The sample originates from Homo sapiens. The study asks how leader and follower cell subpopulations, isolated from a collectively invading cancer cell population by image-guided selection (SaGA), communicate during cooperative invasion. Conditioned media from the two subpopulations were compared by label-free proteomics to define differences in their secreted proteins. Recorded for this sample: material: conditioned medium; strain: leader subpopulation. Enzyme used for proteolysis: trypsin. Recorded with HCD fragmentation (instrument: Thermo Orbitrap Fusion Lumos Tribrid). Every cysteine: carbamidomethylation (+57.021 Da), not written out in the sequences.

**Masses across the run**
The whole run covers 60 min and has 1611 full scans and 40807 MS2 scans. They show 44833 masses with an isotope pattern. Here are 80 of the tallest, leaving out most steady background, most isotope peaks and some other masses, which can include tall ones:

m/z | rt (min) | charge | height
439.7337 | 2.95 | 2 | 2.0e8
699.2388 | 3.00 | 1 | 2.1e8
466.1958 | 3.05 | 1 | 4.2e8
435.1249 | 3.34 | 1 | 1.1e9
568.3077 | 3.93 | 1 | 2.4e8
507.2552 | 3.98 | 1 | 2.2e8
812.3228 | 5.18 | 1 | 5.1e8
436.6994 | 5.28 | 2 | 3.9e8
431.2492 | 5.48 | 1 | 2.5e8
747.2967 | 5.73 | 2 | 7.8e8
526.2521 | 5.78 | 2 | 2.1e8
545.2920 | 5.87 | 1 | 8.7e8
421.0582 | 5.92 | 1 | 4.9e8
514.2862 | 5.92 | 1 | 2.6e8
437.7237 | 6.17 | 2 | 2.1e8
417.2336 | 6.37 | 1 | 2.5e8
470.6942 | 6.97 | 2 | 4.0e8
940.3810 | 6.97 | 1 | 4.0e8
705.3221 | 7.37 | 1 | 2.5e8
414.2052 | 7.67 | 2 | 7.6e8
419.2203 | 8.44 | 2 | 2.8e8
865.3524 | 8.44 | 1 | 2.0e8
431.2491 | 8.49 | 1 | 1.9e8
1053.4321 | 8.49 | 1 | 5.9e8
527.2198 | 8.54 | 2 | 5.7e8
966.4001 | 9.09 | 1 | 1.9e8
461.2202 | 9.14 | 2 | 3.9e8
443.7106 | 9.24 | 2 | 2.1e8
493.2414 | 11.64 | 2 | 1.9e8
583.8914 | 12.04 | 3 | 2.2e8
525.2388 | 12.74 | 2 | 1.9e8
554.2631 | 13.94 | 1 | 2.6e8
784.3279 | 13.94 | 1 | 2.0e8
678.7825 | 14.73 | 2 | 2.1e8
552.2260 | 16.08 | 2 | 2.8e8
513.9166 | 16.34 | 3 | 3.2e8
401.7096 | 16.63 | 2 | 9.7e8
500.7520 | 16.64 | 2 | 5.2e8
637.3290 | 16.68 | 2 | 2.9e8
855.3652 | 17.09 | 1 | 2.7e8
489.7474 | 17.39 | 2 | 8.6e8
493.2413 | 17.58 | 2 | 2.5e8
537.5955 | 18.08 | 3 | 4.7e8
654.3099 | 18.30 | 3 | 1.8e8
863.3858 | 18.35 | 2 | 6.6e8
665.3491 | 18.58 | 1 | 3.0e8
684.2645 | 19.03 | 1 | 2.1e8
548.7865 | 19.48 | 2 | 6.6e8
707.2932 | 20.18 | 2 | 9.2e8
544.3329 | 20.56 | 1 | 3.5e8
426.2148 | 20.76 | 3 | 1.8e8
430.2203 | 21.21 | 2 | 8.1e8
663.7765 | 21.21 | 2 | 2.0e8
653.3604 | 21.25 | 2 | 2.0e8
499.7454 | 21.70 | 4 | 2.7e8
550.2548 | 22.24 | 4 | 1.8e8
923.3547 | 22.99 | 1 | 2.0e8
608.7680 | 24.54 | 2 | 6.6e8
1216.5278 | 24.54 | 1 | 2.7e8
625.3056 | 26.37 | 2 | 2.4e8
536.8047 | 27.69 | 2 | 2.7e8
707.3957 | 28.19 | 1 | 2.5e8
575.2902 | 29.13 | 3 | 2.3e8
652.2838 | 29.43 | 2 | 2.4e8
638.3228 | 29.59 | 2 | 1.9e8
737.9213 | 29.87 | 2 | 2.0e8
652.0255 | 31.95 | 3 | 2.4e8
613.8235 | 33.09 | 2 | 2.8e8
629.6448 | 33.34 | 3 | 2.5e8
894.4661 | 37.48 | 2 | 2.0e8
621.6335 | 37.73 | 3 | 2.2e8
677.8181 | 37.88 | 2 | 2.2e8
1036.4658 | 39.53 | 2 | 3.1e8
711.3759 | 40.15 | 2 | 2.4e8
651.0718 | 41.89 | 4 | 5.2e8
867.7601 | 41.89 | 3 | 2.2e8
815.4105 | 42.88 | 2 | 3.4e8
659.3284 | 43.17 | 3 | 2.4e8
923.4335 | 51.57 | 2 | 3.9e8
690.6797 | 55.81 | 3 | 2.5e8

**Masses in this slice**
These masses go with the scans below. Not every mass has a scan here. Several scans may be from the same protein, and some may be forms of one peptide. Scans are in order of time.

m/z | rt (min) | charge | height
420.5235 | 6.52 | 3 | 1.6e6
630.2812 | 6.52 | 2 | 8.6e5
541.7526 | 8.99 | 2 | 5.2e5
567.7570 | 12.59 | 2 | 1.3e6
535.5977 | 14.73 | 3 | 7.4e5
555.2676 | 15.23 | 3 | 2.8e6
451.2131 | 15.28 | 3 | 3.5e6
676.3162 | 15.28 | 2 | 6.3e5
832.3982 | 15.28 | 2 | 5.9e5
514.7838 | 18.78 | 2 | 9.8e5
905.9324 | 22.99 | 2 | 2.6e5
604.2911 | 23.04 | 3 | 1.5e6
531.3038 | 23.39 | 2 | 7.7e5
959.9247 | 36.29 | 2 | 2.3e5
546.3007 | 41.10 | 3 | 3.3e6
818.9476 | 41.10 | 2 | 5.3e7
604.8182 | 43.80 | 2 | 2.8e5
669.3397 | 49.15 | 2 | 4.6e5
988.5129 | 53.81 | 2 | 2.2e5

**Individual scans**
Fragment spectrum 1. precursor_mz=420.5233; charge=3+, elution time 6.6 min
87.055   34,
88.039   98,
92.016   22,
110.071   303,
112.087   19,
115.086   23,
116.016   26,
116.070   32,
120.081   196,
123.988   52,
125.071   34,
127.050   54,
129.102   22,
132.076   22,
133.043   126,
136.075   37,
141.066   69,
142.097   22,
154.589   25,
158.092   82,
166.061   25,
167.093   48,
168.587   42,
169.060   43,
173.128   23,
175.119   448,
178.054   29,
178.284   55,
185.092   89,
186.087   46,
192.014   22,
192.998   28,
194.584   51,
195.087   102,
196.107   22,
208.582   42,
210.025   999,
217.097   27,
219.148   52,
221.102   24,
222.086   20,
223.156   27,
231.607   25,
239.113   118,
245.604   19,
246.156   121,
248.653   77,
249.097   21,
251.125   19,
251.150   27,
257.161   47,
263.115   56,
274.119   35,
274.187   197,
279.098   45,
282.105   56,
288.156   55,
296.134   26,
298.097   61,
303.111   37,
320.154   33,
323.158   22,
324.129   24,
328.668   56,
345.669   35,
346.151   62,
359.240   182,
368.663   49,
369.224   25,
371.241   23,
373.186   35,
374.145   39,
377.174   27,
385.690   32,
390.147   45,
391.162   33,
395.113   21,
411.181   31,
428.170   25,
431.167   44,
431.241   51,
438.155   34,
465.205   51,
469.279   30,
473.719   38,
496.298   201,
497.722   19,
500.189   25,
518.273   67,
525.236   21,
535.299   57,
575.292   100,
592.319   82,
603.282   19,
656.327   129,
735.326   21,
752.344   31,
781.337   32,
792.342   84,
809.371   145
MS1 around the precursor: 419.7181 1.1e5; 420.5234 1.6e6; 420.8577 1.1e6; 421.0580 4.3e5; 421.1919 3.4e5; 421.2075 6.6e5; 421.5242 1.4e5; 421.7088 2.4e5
Ranked matches:
1. DPTHGCGNFVR	99%
Source protein: Semaphorin-3C (SEMA3C, Q99985)
Assigned peaks: y1 +R 175.12, y2 +V 274.19, y4 +NF 535.30, y5 +G 592.32, y6 +C 752.34, y7 +G 809.37, y8^2 +H 473.72, y1-NH3 158.09, y2-NH3 257.16, y4-NH3 518.27, y5-NH3 575.29, y6-NH3 735.33, y7-NH3 792.34, y8-NH3^2 465.21, b4-H2O^2 217.10, b5-H2O^2 245.60, a1 88.04, a2 185.09, int(THG) 296.13, imm. N 87.06, imm. H 110.07, imm. R-NH3 112.09, imm. F 120.08, imm. C(cam) 133.04

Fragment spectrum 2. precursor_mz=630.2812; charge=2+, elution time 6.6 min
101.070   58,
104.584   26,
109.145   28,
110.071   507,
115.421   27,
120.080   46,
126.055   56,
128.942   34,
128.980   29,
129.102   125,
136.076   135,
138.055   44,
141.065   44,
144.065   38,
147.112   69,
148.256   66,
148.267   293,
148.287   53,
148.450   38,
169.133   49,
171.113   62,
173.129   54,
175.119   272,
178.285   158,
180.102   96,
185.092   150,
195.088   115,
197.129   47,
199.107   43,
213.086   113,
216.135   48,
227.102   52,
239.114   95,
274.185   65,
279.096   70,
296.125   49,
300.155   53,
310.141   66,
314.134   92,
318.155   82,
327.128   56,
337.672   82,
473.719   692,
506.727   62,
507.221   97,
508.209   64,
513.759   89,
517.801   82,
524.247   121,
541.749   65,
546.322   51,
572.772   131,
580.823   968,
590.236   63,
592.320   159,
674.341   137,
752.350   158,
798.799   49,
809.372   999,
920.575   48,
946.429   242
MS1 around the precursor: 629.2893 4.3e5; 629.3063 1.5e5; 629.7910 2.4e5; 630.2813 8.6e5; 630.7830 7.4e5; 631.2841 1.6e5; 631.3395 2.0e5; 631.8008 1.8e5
The same neutral mass as scan 1, in a different charge state and at about the same time. The peaks in common include scan 1's y1, y2, y5, y6, y7 and y8^2.
Ranked matches:
1. DPTHGCGNFVR	99%
Source protein: Semaphorin-3C (SEMA3C, Q99985)
Assigned peaks: y1 +R 175.12, y2 +V 274.19, y5 +GNF 592.32, y6 +C 752.35, y7 +G 809.37, y8 +H 946.43, y8^2 473.72, y9^2 +T 524.25, y10^2 +P 572.77, b2 +DP 213.09, b3 +T 314.13, b5 +HG 508.21, b3-H2O 296.13, a2 185.09, int(PT-CO) 171.11, int(HG) 195.09, int(PT) 199.11, int(TH) 239.11, imm. H 110.07, imm. F 120.08

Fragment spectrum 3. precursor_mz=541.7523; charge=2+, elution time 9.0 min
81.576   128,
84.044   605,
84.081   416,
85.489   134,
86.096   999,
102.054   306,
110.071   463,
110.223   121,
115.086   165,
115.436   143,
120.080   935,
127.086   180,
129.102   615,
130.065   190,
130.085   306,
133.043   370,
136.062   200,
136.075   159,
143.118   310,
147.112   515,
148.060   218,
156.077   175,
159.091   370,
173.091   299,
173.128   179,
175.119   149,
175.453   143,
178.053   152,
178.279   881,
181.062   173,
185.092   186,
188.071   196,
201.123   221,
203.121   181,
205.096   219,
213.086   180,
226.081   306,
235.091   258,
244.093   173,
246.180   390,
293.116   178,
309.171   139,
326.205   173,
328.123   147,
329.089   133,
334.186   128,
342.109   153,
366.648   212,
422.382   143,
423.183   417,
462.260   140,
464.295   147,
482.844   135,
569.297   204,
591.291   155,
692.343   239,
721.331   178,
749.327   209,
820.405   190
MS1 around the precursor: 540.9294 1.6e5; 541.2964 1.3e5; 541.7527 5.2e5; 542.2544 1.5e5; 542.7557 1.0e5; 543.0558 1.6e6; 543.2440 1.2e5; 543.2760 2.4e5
Ranked matches:
1. ENFTETDVK	99%
Source protein: Major prion protein (PRNP, P04156)
Assigned peaks: y1 +K 147.11, y2 +V 246.18, y4 +TD 462.26, y5 +E 591.29, y6 +T 692.34, b2 +EN 244.09, y1-H2O 129.10, y1-NH3 130.09, b2-H2O 226.08, a1 102.05, imm. E-H2O 84.04, imm. K-NH3 84.08, imm. F 120.08

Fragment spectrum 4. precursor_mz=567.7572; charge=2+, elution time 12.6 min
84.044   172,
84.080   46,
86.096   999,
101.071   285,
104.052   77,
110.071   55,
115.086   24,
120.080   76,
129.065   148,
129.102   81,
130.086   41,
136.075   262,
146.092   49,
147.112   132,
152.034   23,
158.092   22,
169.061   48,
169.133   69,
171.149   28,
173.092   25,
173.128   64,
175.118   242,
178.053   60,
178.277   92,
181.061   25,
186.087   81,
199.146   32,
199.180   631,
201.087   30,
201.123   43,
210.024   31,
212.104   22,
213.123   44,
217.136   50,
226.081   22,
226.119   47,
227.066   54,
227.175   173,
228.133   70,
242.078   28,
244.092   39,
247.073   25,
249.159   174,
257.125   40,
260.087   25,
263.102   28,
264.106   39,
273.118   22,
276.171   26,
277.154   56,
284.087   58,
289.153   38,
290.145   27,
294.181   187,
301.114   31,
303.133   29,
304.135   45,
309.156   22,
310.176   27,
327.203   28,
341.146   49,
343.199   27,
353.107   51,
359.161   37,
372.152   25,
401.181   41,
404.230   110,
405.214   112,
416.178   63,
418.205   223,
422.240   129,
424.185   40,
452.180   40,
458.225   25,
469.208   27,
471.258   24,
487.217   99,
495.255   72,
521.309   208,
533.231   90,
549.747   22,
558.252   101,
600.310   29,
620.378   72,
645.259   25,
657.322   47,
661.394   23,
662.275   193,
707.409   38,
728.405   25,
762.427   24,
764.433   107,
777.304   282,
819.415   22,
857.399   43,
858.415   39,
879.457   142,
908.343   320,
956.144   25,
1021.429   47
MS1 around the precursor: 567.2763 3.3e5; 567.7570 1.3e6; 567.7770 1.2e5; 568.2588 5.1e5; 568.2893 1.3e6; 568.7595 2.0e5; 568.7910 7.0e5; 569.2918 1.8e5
Ranked matches:
1. LLMDEDQDR	99%
Source protein: Semaphorin-3C (SEMA3C, Q99985)
Assigned peaks: y1 +R 175.12, y2 +D 290.15, y3 +Q 418.21, y4 +D 533.23, y5 +E 662.28, y6 +D 777.30, y7 +M 908.34, y8 +L 1021.43, b2 +LL 227.18, y1-NH3 158.09, y2-NH3 273.12, y3-NH3 401.18, y5-NH3 645.26, a2 199.18, imm. E-H2O 84.04, imm. L/I 86.10, imm. Q 101.07, imm. M 104.05

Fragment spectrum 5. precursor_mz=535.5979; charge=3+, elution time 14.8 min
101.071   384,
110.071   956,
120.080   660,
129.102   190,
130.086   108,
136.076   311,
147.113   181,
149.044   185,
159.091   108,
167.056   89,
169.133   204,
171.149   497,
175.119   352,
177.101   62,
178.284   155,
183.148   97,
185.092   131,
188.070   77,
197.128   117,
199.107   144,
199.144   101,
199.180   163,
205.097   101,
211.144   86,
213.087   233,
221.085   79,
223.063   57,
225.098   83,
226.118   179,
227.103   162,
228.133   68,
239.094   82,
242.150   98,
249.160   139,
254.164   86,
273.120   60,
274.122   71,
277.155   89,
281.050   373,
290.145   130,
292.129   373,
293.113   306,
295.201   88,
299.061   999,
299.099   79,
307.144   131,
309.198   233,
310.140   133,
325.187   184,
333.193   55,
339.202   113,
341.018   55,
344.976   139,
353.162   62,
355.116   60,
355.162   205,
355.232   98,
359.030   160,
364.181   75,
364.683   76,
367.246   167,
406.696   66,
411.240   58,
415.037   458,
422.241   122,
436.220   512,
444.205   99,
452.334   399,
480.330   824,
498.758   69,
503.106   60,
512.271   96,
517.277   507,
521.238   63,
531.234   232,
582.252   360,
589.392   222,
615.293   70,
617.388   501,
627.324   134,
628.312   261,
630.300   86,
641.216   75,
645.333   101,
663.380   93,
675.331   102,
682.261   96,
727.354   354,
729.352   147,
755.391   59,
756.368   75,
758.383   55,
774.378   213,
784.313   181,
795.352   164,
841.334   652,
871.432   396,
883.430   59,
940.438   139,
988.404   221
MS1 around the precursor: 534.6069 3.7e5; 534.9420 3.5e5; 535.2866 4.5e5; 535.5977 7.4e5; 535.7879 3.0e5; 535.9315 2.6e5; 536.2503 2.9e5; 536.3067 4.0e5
Ranked matches:
1. RPIIHFGSDYEDR	99%
Source protein: Major prion protein (PRNP, P04156)
Assigned peaks: y1 +R 175.12, y2 +D 290.15, y4 +YE 582.25, y6 +SD 784.31, y7 +G 841.33, y8 +F 988.40, b2 +RP 254.16, b3 +I 367.25, b4 +I 480.33, b5 +H 617.39, b5^2 309.20, b7^2 +FG 411.24, b9^2 +SD 512.27, y2-NH3 273.12, a4 452.33, a5 589.39, int(FGS) 292.13, imm. H 110.07, imm. F 120.08, imm. Y 136.08

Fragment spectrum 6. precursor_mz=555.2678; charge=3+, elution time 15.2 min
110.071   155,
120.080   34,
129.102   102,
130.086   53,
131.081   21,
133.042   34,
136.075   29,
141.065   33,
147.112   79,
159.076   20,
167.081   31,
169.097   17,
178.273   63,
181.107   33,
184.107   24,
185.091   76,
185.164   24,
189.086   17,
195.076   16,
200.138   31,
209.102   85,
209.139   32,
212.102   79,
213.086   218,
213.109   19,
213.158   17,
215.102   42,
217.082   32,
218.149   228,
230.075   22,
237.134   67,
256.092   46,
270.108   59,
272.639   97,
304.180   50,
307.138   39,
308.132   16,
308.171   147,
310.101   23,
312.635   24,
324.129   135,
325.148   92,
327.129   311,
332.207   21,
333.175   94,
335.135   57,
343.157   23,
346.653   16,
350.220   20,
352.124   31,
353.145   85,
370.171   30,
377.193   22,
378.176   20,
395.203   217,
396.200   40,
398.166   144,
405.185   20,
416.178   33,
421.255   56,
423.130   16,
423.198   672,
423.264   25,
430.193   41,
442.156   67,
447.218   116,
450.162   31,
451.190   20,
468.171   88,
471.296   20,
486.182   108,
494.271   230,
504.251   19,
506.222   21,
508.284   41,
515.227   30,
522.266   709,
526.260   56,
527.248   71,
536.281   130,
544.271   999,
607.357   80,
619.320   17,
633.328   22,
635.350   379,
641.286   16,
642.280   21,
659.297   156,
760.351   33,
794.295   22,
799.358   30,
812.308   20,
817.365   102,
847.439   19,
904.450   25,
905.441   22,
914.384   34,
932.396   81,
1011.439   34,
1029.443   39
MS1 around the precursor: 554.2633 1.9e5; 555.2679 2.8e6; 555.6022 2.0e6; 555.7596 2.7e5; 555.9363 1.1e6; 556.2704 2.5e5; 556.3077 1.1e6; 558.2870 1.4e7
Ranked matches:
1. VDAHVIPDGTDPNDAK	99%
Source protein: Semaphorin-3C (SEMA3C, Q99985)
Assigned peaks: y1 +K 147.11, y2 +A 218.15, y3 +D 333.18, y4 +N 447.22, y5 +P 544.27, y5^2 272.64, y6 +D 659.30, y7 +T 760.35, y8 +G 817.37, y9 +D 932.40, y10 +P 1029.44, y10^2 515.23, b2 +VD 215.10, b4 +AH 423.20, b4^2 212.10, b5 +V 522.27, b6 +I 635.35, b9 +PDG 904.45, y1-H2O 129.10, y1-NH3 130.09, y2-H2O 200.14, y4-NH3 430.19, y5-H2O 526.26, y5-NH3 527.25, y6-H2O 641.29, y8-H2O 799.36, y9-H2O 914.38, y10-H2O 1011.44, y10-H2O^2 506.22, b4-H2O 405.19, b5-H2O 504.25, a4 395.20, a5 494.27, a6 607.36, int(GT-CO) 131.08, int(GT-H2O) 141.07, int(GT) 159.08, int(AH-CO) 181.11, int(PD-CO) 185.09, int(VI-CO) 185.16, int(TD-CO) 189.09, int(AH) 209.10, int(HV-CO) 209.14, int(PD) 213.09, int(VI) 213.16, int(TD) 217.08, int(ND) 230.08, int(HV) 237.13, int(PDG) 270.11, int(AHV) 308.17, int(DAH) 324.13, int(DPN) 327.13, int(HVI) 350.22, int(PNDA) 398.17, int(AHVI) 421.26, int(DPND) 442.16, int(PDGTD) 486.18, imm. H 110.07

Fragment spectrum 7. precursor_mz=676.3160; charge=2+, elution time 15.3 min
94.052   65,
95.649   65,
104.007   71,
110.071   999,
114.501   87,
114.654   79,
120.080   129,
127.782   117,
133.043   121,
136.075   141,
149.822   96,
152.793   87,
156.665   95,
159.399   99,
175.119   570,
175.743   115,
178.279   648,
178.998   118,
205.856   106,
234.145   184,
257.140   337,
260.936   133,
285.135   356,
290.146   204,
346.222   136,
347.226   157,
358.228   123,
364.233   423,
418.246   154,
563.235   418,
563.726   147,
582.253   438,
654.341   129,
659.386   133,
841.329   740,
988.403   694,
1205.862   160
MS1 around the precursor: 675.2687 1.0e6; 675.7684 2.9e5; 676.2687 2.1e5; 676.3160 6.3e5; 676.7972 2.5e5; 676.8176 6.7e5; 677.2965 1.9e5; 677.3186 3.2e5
Relative to scan 5, the neutral mass is about 253.15 Da lighter. Recurring here: scan 5's y1, y2, y4, y7 and y8. Shifted by that mass: that scan's b5 to 364.23 (b3 here).
Ranked matches:
1. IIHFGSDYEDR	99%
Source protein: Major prion protein (PRNP, P04156)
Assigned peaks: y1 +R 175.12, y2 +D 290.15, y4 +YE 582.25, y7 +GSD 841.33, y8 +F 988.40, y9^2 +H 563.24, b3 +IIH 364.23, b3-H2O 346.22, int(HF-CO) 257.14, int(HF) 285.14, imm. H 110.07, imm. F 120.08, imm. Y 136.08

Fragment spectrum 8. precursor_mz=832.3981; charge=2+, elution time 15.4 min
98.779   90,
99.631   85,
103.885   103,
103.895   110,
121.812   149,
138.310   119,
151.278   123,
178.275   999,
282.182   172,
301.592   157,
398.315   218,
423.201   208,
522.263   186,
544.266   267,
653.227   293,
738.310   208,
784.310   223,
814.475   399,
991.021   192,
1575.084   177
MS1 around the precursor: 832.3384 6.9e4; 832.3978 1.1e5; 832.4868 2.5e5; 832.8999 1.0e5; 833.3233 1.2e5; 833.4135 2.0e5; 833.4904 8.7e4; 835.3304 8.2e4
The same neutral mass as scan 6, at another charge and at about the same time. Recurring here: scan 6's b4, b5 and y5.
Ranked matches:
1. VDAHVIPDGTDPNDAK	60%
2. other	40%
Source protein: Semaphorin-3C (SEMA3C, Q99985), if the peptide is right
Assigned peaks: y5 544.27, b4 423.20, b5 +V 522.26

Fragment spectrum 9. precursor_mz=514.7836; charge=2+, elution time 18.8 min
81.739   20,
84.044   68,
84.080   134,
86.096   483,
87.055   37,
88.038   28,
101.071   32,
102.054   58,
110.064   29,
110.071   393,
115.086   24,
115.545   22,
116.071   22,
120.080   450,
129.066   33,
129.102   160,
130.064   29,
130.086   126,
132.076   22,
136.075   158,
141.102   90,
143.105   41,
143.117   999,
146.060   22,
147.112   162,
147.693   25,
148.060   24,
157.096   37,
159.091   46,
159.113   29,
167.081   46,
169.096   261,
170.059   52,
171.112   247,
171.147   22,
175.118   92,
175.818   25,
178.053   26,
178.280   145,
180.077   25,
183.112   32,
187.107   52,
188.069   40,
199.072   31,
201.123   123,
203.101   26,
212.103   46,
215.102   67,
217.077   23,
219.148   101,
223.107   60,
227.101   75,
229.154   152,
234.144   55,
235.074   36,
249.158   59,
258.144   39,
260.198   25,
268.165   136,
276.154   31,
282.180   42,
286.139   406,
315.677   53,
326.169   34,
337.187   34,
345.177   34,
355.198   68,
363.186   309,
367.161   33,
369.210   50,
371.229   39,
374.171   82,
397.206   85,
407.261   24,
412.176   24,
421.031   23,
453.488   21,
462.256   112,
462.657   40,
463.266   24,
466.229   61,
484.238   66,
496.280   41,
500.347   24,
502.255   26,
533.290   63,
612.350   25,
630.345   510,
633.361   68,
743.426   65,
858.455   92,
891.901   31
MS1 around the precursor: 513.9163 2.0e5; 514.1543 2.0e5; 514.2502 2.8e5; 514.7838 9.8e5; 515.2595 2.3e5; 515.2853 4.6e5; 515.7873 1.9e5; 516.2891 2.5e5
Ranked matches:
1. AVDLPAVSEK	99%
Source protein: Pyruvate kinase PKM (PKM, P14618)
Assigned peaks: y1 +K 147.11, y2 +E 276.15, y3 +S 363.19, y4 +V 462.26, y5 +A 533.29, y6 +P 630.35, y6^2 315.68, y7 +L 743.43, y8 +D 858.46, b2 +AV 171.11, b3 +D 286.14, b5 +LP 496.28, y1-H2O 129.10, y1-NH3 130.09, y3-H2O 345.18, a2 143.12, a3 258.14, int(PA-CO) 141.10, int(VS-CO) 159.11, int(PA) 169.10, int(VS) 187.11, int(VD) 215.10, int(PAV) 268.17, int(LPA) 282.18, int(DLP) 326.17, int(PAVS) 355.20, int(DLPA) 397.21, int(PAVSE) 484.24, imm. E-H2O 84.04, imm. K-NH3 84.08, imm. L/I 86.10, imm. D 88.04, imm. E 102.05

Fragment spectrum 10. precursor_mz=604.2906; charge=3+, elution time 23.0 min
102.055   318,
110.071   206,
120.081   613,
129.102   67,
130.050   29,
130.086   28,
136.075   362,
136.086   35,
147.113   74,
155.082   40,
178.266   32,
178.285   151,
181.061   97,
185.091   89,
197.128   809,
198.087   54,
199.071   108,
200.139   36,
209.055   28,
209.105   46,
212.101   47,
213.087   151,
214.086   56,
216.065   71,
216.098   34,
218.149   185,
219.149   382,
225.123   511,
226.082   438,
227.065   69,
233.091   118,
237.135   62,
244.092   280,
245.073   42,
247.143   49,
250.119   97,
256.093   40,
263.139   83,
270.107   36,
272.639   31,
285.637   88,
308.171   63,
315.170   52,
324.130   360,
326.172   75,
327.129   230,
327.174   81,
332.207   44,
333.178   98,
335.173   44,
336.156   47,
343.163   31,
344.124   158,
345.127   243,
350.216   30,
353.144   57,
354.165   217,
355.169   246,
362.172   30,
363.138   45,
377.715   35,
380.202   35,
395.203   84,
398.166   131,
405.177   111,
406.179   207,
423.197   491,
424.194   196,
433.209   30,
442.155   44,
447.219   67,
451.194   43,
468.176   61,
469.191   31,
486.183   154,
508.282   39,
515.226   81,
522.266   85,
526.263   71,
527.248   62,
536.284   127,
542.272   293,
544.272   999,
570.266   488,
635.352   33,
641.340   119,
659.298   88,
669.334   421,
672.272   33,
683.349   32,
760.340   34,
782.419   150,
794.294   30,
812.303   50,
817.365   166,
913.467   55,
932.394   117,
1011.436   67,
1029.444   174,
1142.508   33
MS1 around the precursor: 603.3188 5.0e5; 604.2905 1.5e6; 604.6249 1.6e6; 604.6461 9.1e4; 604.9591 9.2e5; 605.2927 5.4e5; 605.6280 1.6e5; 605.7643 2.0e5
Relative to scan 6, the neutral mass is about 147.07 Da heavier. The peaks in common include that scan's y5, y5^2, y6, y7, y8, y9, y10 and y10^2. Moved by the same mass, divided by the ion's charge: scan 6's b2 to 362.17 (b3 here), b4 to 570.27 (b5 here), b4^2 to 285.64 (b5^2 here), b5 to 669.33 (b6 here), b6 to 782.42 (b7 here).
Ranked matches:
1. FVDAHVIPDGTDPNDAK	99%
Source protein: Semaphorin-3C (SEMA3C, Q99985)
Assigned peaks: y1 +K 147.11, y2 +A 218.15, y3 +D 333.18, y4 +N 447.22, y5 +P 544.27, y5^2 272.64, y6 +D 659.30, y7 +T 760.34, y8 +G 817.37, y9 +D 932.39, y10 +P 1029.44, y10^2 515.23, b2 +FV 247.14, b3 +D 362.17, b4 +A 433.21, b5 +H 570.27, b5^2 285.64, b6 +V 669.33, b6^2 335.17, b7 +I 782.42, b10^2 +PDG 526.26, y1-H2O 129.10, y1-NH3 130.09, y2-H2O 200.14, y5-NH3 527.25, y10-H2O 1011.44, a2 219.15, a5 542.27, a6 641.34, int(PDG) 270.11, int(AHV) 308.17, int(DAH) 324.13, int(IPD) 326.17, int(DPN) 327.13, int(HVI) 350.22, int(PNDA) 398.17, int(VDAH) 423.20, int(DPND) 442.16, int(PDGTD) 486.18, imm. H 110.07, imm. F 120.08

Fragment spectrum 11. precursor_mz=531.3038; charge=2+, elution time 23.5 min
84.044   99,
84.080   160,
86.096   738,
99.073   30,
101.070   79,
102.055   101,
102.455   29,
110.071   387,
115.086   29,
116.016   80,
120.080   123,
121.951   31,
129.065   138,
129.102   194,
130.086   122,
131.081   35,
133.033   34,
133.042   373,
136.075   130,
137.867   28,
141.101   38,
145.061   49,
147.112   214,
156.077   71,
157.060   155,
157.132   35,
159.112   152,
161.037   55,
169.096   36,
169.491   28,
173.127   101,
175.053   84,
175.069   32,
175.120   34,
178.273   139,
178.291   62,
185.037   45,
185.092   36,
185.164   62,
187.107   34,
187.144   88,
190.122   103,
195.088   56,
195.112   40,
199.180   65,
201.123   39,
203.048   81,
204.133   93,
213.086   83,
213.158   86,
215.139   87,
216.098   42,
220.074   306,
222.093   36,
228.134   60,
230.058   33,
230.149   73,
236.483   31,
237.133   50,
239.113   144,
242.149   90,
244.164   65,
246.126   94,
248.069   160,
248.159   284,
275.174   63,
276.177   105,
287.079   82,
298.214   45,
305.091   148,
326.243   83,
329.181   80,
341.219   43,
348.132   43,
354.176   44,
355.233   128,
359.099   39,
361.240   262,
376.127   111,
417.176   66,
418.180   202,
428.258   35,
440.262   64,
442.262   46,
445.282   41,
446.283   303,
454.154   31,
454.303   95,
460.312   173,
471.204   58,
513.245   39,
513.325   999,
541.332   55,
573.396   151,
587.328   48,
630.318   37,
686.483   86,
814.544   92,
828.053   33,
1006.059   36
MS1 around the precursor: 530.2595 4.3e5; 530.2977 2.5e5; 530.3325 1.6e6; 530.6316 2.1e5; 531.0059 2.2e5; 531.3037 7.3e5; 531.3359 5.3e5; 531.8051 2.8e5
Ranked matches:
1. CSGAIIVLTK	99%
Source protein: Pyruvate kinase PKM (PKM, P14618)
Assigned peaks: y1 +K 147.11, y2 +T 248.16, y3 +L 361.24, y4 +V 460.31, y5 +I 573.40, y6 +I 686.48, y8 +GA 814.54, b2 +CS 248.07, b3 +G 305.09, b4 +A 376.13, y1-H2O 129.10, y1-NH3 130.09, y2-H2O 230.15, b2-H2O 230.06, b3-H2O 287.08, b5-H2O 471.20, a1 133.04, a2 220.07, a4 348.13, int(SGA) 216.10, int(GAI) 242.15, int(AII) 298.21, int(IIV) 326.24, int(SGAI) 329.18, int(GAII) 355.23, imm. K-NH3 84.08, imm. L/I 86.10

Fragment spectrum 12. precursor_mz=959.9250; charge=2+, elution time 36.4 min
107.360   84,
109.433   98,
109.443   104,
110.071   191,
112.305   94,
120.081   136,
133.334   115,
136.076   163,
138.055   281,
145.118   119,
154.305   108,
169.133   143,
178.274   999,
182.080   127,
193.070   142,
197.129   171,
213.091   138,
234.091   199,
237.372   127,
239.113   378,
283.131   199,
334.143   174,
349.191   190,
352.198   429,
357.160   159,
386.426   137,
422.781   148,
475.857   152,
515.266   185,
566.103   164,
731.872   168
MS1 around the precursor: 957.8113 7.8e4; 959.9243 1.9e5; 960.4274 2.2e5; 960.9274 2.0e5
Ranked matches:
1. THLYVCGSGAFSPVCTY	80%
2. other	20%
Source protein: Semaphorin-3C (SEMA3C, Q99985), if the peptide is right
Assigned peaks: y1 +Y 182.08, y2 +T 283.13, b2 +TH 239.11, b3 +L 352.20, b4 +Y 515.27, int(PVC) 357.16, imm. H 110.07, imm. F 120.08, imm. Y 136.08

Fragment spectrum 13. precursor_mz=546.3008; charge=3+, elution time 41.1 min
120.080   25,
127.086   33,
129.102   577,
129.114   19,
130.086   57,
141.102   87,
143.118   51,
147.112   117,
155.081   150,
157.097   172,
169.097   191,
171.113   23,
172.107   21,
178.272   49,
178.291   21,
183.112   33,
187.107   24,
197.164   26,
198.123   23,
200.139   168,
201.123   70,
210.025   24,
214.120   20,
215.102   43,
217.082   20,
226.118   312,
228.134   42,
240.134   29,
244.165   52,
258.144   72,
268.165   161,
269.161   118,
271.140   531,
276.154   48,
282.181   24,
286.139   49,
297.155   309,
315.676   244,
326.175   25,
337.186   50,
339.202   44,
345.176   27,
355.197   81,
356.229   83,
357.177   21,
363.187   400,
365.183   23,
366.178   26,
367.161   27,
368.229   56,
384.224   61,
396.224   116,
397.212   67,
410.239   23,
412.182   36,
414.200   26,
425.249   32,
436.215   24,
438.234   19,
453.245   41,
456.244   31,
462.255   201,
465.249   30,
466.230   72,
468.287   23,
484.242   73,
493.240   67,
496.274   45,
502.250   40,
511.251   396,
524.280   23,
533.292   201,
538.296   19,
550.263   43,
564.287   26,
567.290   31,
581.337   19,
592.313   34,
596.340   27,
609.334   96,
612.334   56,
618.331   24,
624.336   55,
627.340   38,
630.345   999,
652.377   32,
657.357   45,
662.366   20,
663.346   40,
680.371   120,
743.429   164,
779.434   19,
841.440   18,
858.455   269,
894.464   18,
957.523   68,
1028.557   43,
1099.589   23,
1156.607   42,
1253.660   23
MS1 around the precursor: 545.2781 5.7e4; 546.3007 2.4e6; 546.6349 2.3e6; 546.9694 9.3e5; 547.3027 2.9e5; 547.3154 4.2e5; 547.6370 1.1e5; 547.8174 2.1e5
Against scan 9, the neutral mass is about 608.33 Da heavier. The peaks in common include that scan's y2, y3, y4, y5, y6, y6^2, y7 and y8. Shifted by that mass: scan 9's b2 to 779.43 (b9 here), b3 to 894.46 (b10 here).
Ranked matches:
1. GVNLPGAAVDLPAVSEK	99%
Source protein: Pyruvate kinase PKM (PKM, P14618)
Assigned peaks: y1 +K 147.11, y2 +E 276.15, y3 +S 363.19, y4 +V 462.26, y5 +A 533.29, y6 +P 630.35, y6^2 315.68, y7 +L 743.43, y8 +D 858.46, y9 +V 957.52, y10 +A 1028.56, y11 +A 1099.59, y13 +PG 1253.66, y13^2 627.34, b2 +GV 157.10, b3 +N 271.14, b4 +L 384.22, b6 +PG 538.30, b7 +A 609.33, b8 +A 680.37, b9 +V 779.43, b10 +D 894.46, y1-NH3 130.09, y2-H2O 258.14, y3-H2O 345.18, y6-H2O 612.33, y13-H2O^2 618.33, b7-NH3 592.31, b8-H2O 662.37, b8-NH3 663.35, a2 129.10, a4 356.23, a7 581.34, a8 652.38, int(PG-CO) 127.09, int(PA-CO) 141.10, int(AV-CO) 143.12, int(PG) 155.08, int(PA) 169.10, int(AV) 171.11, int(VS) 187.11, int(NL-CO) 200.14, int(VN) 214.12, int(VD) 215.10, int(SE) 217.08, int(PGA) 226.12, int(NL) 228.13, int(LPG) 268.17, int(LPA) 282.18, int(AVD) 286.14, int(PGAA) 297.16, int(LPGA) 339.20, int(PAVS) 355.20, int(AAVD) 357.18, int(PGAAV) 396.22, int(PAVSE) 484.24, int(PGAAVD) 511.25

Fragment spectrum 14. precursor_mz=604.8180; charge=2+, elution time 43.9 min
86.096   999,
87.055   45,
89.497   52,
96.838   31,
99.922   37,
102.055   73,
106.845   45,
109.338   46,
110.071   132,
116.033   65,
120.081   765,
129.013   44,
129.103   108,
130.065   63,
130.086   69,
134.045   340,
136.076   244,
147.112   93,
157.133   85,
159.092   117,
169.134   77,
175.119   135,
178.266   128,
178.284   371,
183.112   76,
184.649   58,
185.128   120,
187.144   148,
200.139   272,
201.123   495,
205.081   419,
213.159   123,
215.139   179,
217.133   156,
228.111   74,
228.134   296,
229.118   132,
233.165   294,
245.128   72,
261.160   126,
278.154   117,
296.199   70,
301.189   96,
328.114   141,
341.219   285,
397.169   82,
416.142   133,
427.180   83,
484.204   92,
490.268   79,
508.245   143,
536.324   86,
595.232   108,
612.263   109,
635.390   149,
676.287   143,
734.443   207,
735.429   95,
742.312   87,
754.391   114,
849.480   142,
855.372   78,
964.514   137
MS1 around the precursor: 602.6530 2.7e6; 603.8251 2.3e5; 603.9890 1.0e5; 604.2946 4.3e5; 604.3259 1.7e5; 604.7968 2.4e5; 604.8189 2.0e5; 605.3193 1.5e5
Ranked matches:
1. FPDDVVTFIR	90%
Source protein: Semaphorin-3C (SEMA3C, Q99985)
Assigned peaks: y1 +R 175.12, y4 +TFI 536.32, y5 +V 635.39, y6 +V 734.44, y7 +D 849.48, y8 +D 964.51, b2 +FP 245.13, a2 217.13, int(PDD) 328.11, int(PDDV) 427.18, imm. L/I 86.10, imm. F 120.08

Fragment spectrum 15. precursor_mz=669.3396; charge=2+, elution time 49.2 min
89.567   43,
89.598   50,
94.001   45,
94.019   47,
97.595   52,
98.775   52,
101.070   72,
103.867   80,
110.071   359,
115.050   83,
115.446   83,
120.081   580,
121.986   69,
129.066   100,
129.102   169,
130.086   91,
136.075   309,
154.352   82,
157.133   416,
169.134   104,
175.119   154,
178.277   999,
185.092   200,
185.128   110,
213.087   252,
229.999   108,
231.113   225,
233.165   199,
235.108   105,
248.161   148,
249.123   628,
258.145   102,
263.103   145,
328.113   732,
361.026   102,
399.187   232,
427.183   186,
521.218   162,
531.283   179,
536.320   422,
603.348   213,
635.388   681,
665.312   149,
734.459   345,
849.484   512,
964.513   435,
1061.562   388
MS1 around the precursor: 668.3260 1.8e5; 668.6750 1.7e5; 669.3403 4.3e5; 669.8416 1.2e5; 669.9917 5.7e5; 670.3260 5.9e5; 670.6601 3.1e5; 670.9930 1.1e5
Relative to scan 14, this peptide measures about 129.04 Da heavier. The peaks in common include that scan's y1, y4, y5, y6, y7 and y8.
Ranked matches:
1. EFPDDVVTFIR	99%
Source protein: Semaphorin-3C (SEMA3C, Q99985)
Assigned peaks: y1 +R 175.12, y4 +TFI 536.32, y5 +V 635.39, y6 +V 734.46, y7 +D 849.48, y8 +D 964.51, y9 +P 1061.56, y9^2 531.28, a2 249.12, int(PDD) 328.11, int(PDDV) 427.18, imm. F 120.08

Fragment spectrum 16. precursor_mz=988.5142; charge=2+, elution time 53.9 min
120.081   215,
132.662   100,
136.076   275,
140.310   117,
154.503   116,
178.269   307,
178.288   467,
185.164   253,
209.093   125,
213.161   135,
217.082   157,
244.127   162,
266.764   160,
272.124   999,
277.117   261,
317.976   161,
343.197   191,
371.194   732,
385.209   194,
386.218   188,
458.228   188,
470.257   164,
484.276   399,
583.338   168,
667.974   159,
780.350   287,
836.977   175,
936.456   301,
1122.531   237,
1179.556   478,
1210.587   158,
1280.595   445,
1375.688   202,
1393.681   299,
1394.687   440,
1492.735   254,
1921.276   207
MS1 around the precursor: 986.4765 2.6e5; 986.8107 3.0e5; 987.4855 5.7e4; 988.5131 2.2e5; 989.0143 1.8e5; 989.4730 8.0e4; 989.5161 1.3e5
Ranked matches:
1. GDVVIVLTGWRPGSGFTNT	99%
Source protein: Pyruvate kinase PKM (PKM, P14618)
Assigned peaks: y8 780.35, y9 +R 936.46, y10 +W 1122.53, y11 +G 1179.56, y12 +T 1280.60, y13 +L 1393.68, y14 +V 1492.74, b3 +GDV 272.12, b4 +V 371.19, b5 +I 484.28, b6 +V 583.34, y2-NH3 217.08, y13-H2O 1375.69, a3 244.13, a4 343.20, int(VI-CO) 185.16, int(VI) 213.16, imm. F 120.08, y13+i 1394.69

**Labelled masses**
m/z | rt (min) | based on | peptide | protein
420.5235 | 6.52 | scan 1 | DPTHGCGNFVR | SEMA3C
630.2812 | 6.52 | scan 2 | DPTHGCGNFVR | SEMA3C
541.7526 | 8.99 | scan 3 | ENFTETDVK | PRNP
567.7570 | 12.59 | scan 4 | LLMDEDQDR | SEMA3C
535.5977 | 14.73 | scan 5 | RPIIHFGSDYEDR | PRNP
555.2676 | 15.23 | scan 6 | VDAHVIPDGTDPNDAK | SEMA3C
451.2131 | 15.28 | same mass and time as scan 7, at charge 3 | IIHFGSDYEDR | PRNP
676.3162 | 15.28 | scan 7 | IIHFGSDYEDR | PRNP
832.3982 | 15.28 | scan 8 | VDAHVIPDGTDPNDAK (uncertain) | SEMA3C, if the peptide is right
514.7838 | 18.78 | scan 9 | AVDLPAVSEK | PKM
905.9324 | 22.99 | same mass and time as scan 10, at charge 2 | FVDAHVIPDGTDPNDAK | SEMA3C
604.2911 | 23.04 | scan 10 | FVDAHVIPDGTDPNDAK | SEMA3C
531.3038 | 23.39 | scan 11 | CSGAIIVLTK | PKM
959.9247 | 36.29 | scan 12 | THLYVCGSGAFSPVCTY (uncertain) | SEMA3C, if the peptide is right
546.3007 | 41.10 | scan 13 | GVNLPGAAVDLPAVSEK | PKM
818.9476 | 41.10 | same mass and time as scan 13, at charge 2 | GVNLPGAAVDLPAVSEK | PKM
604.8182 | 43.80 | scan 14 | FPDDVVTFIR | SEMA3C
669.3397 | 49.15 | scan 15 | EFPDDVVTFIR | SEMA3C
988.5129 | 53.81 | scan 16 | GDVVIVLTGWRPGSGFTNT | PKM

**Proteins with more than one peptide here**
- Scans 1, 2, 4, 6, 10, 14 and 15: 6 peptides of Semaphorin-3C (SEMA3C, Q99985). These scans cover residues 57-65, 107-117, 223-239 and 392-402 of its 751 residues. Scans 8 and 12 may belong here too.
- Scans 3, 5 and 7: 3 peptides of Major prion protein (PRNP, P04156). These scans cover residues 136-148 and 196-204 of its 253 residues.
- Scans 9, 11, 13 and 16: 4 peptides of Pyruvate kinase PKM (PKM, P14618). These scans cover residues 208-224, 424-433 and 506-524 of its 531 residues.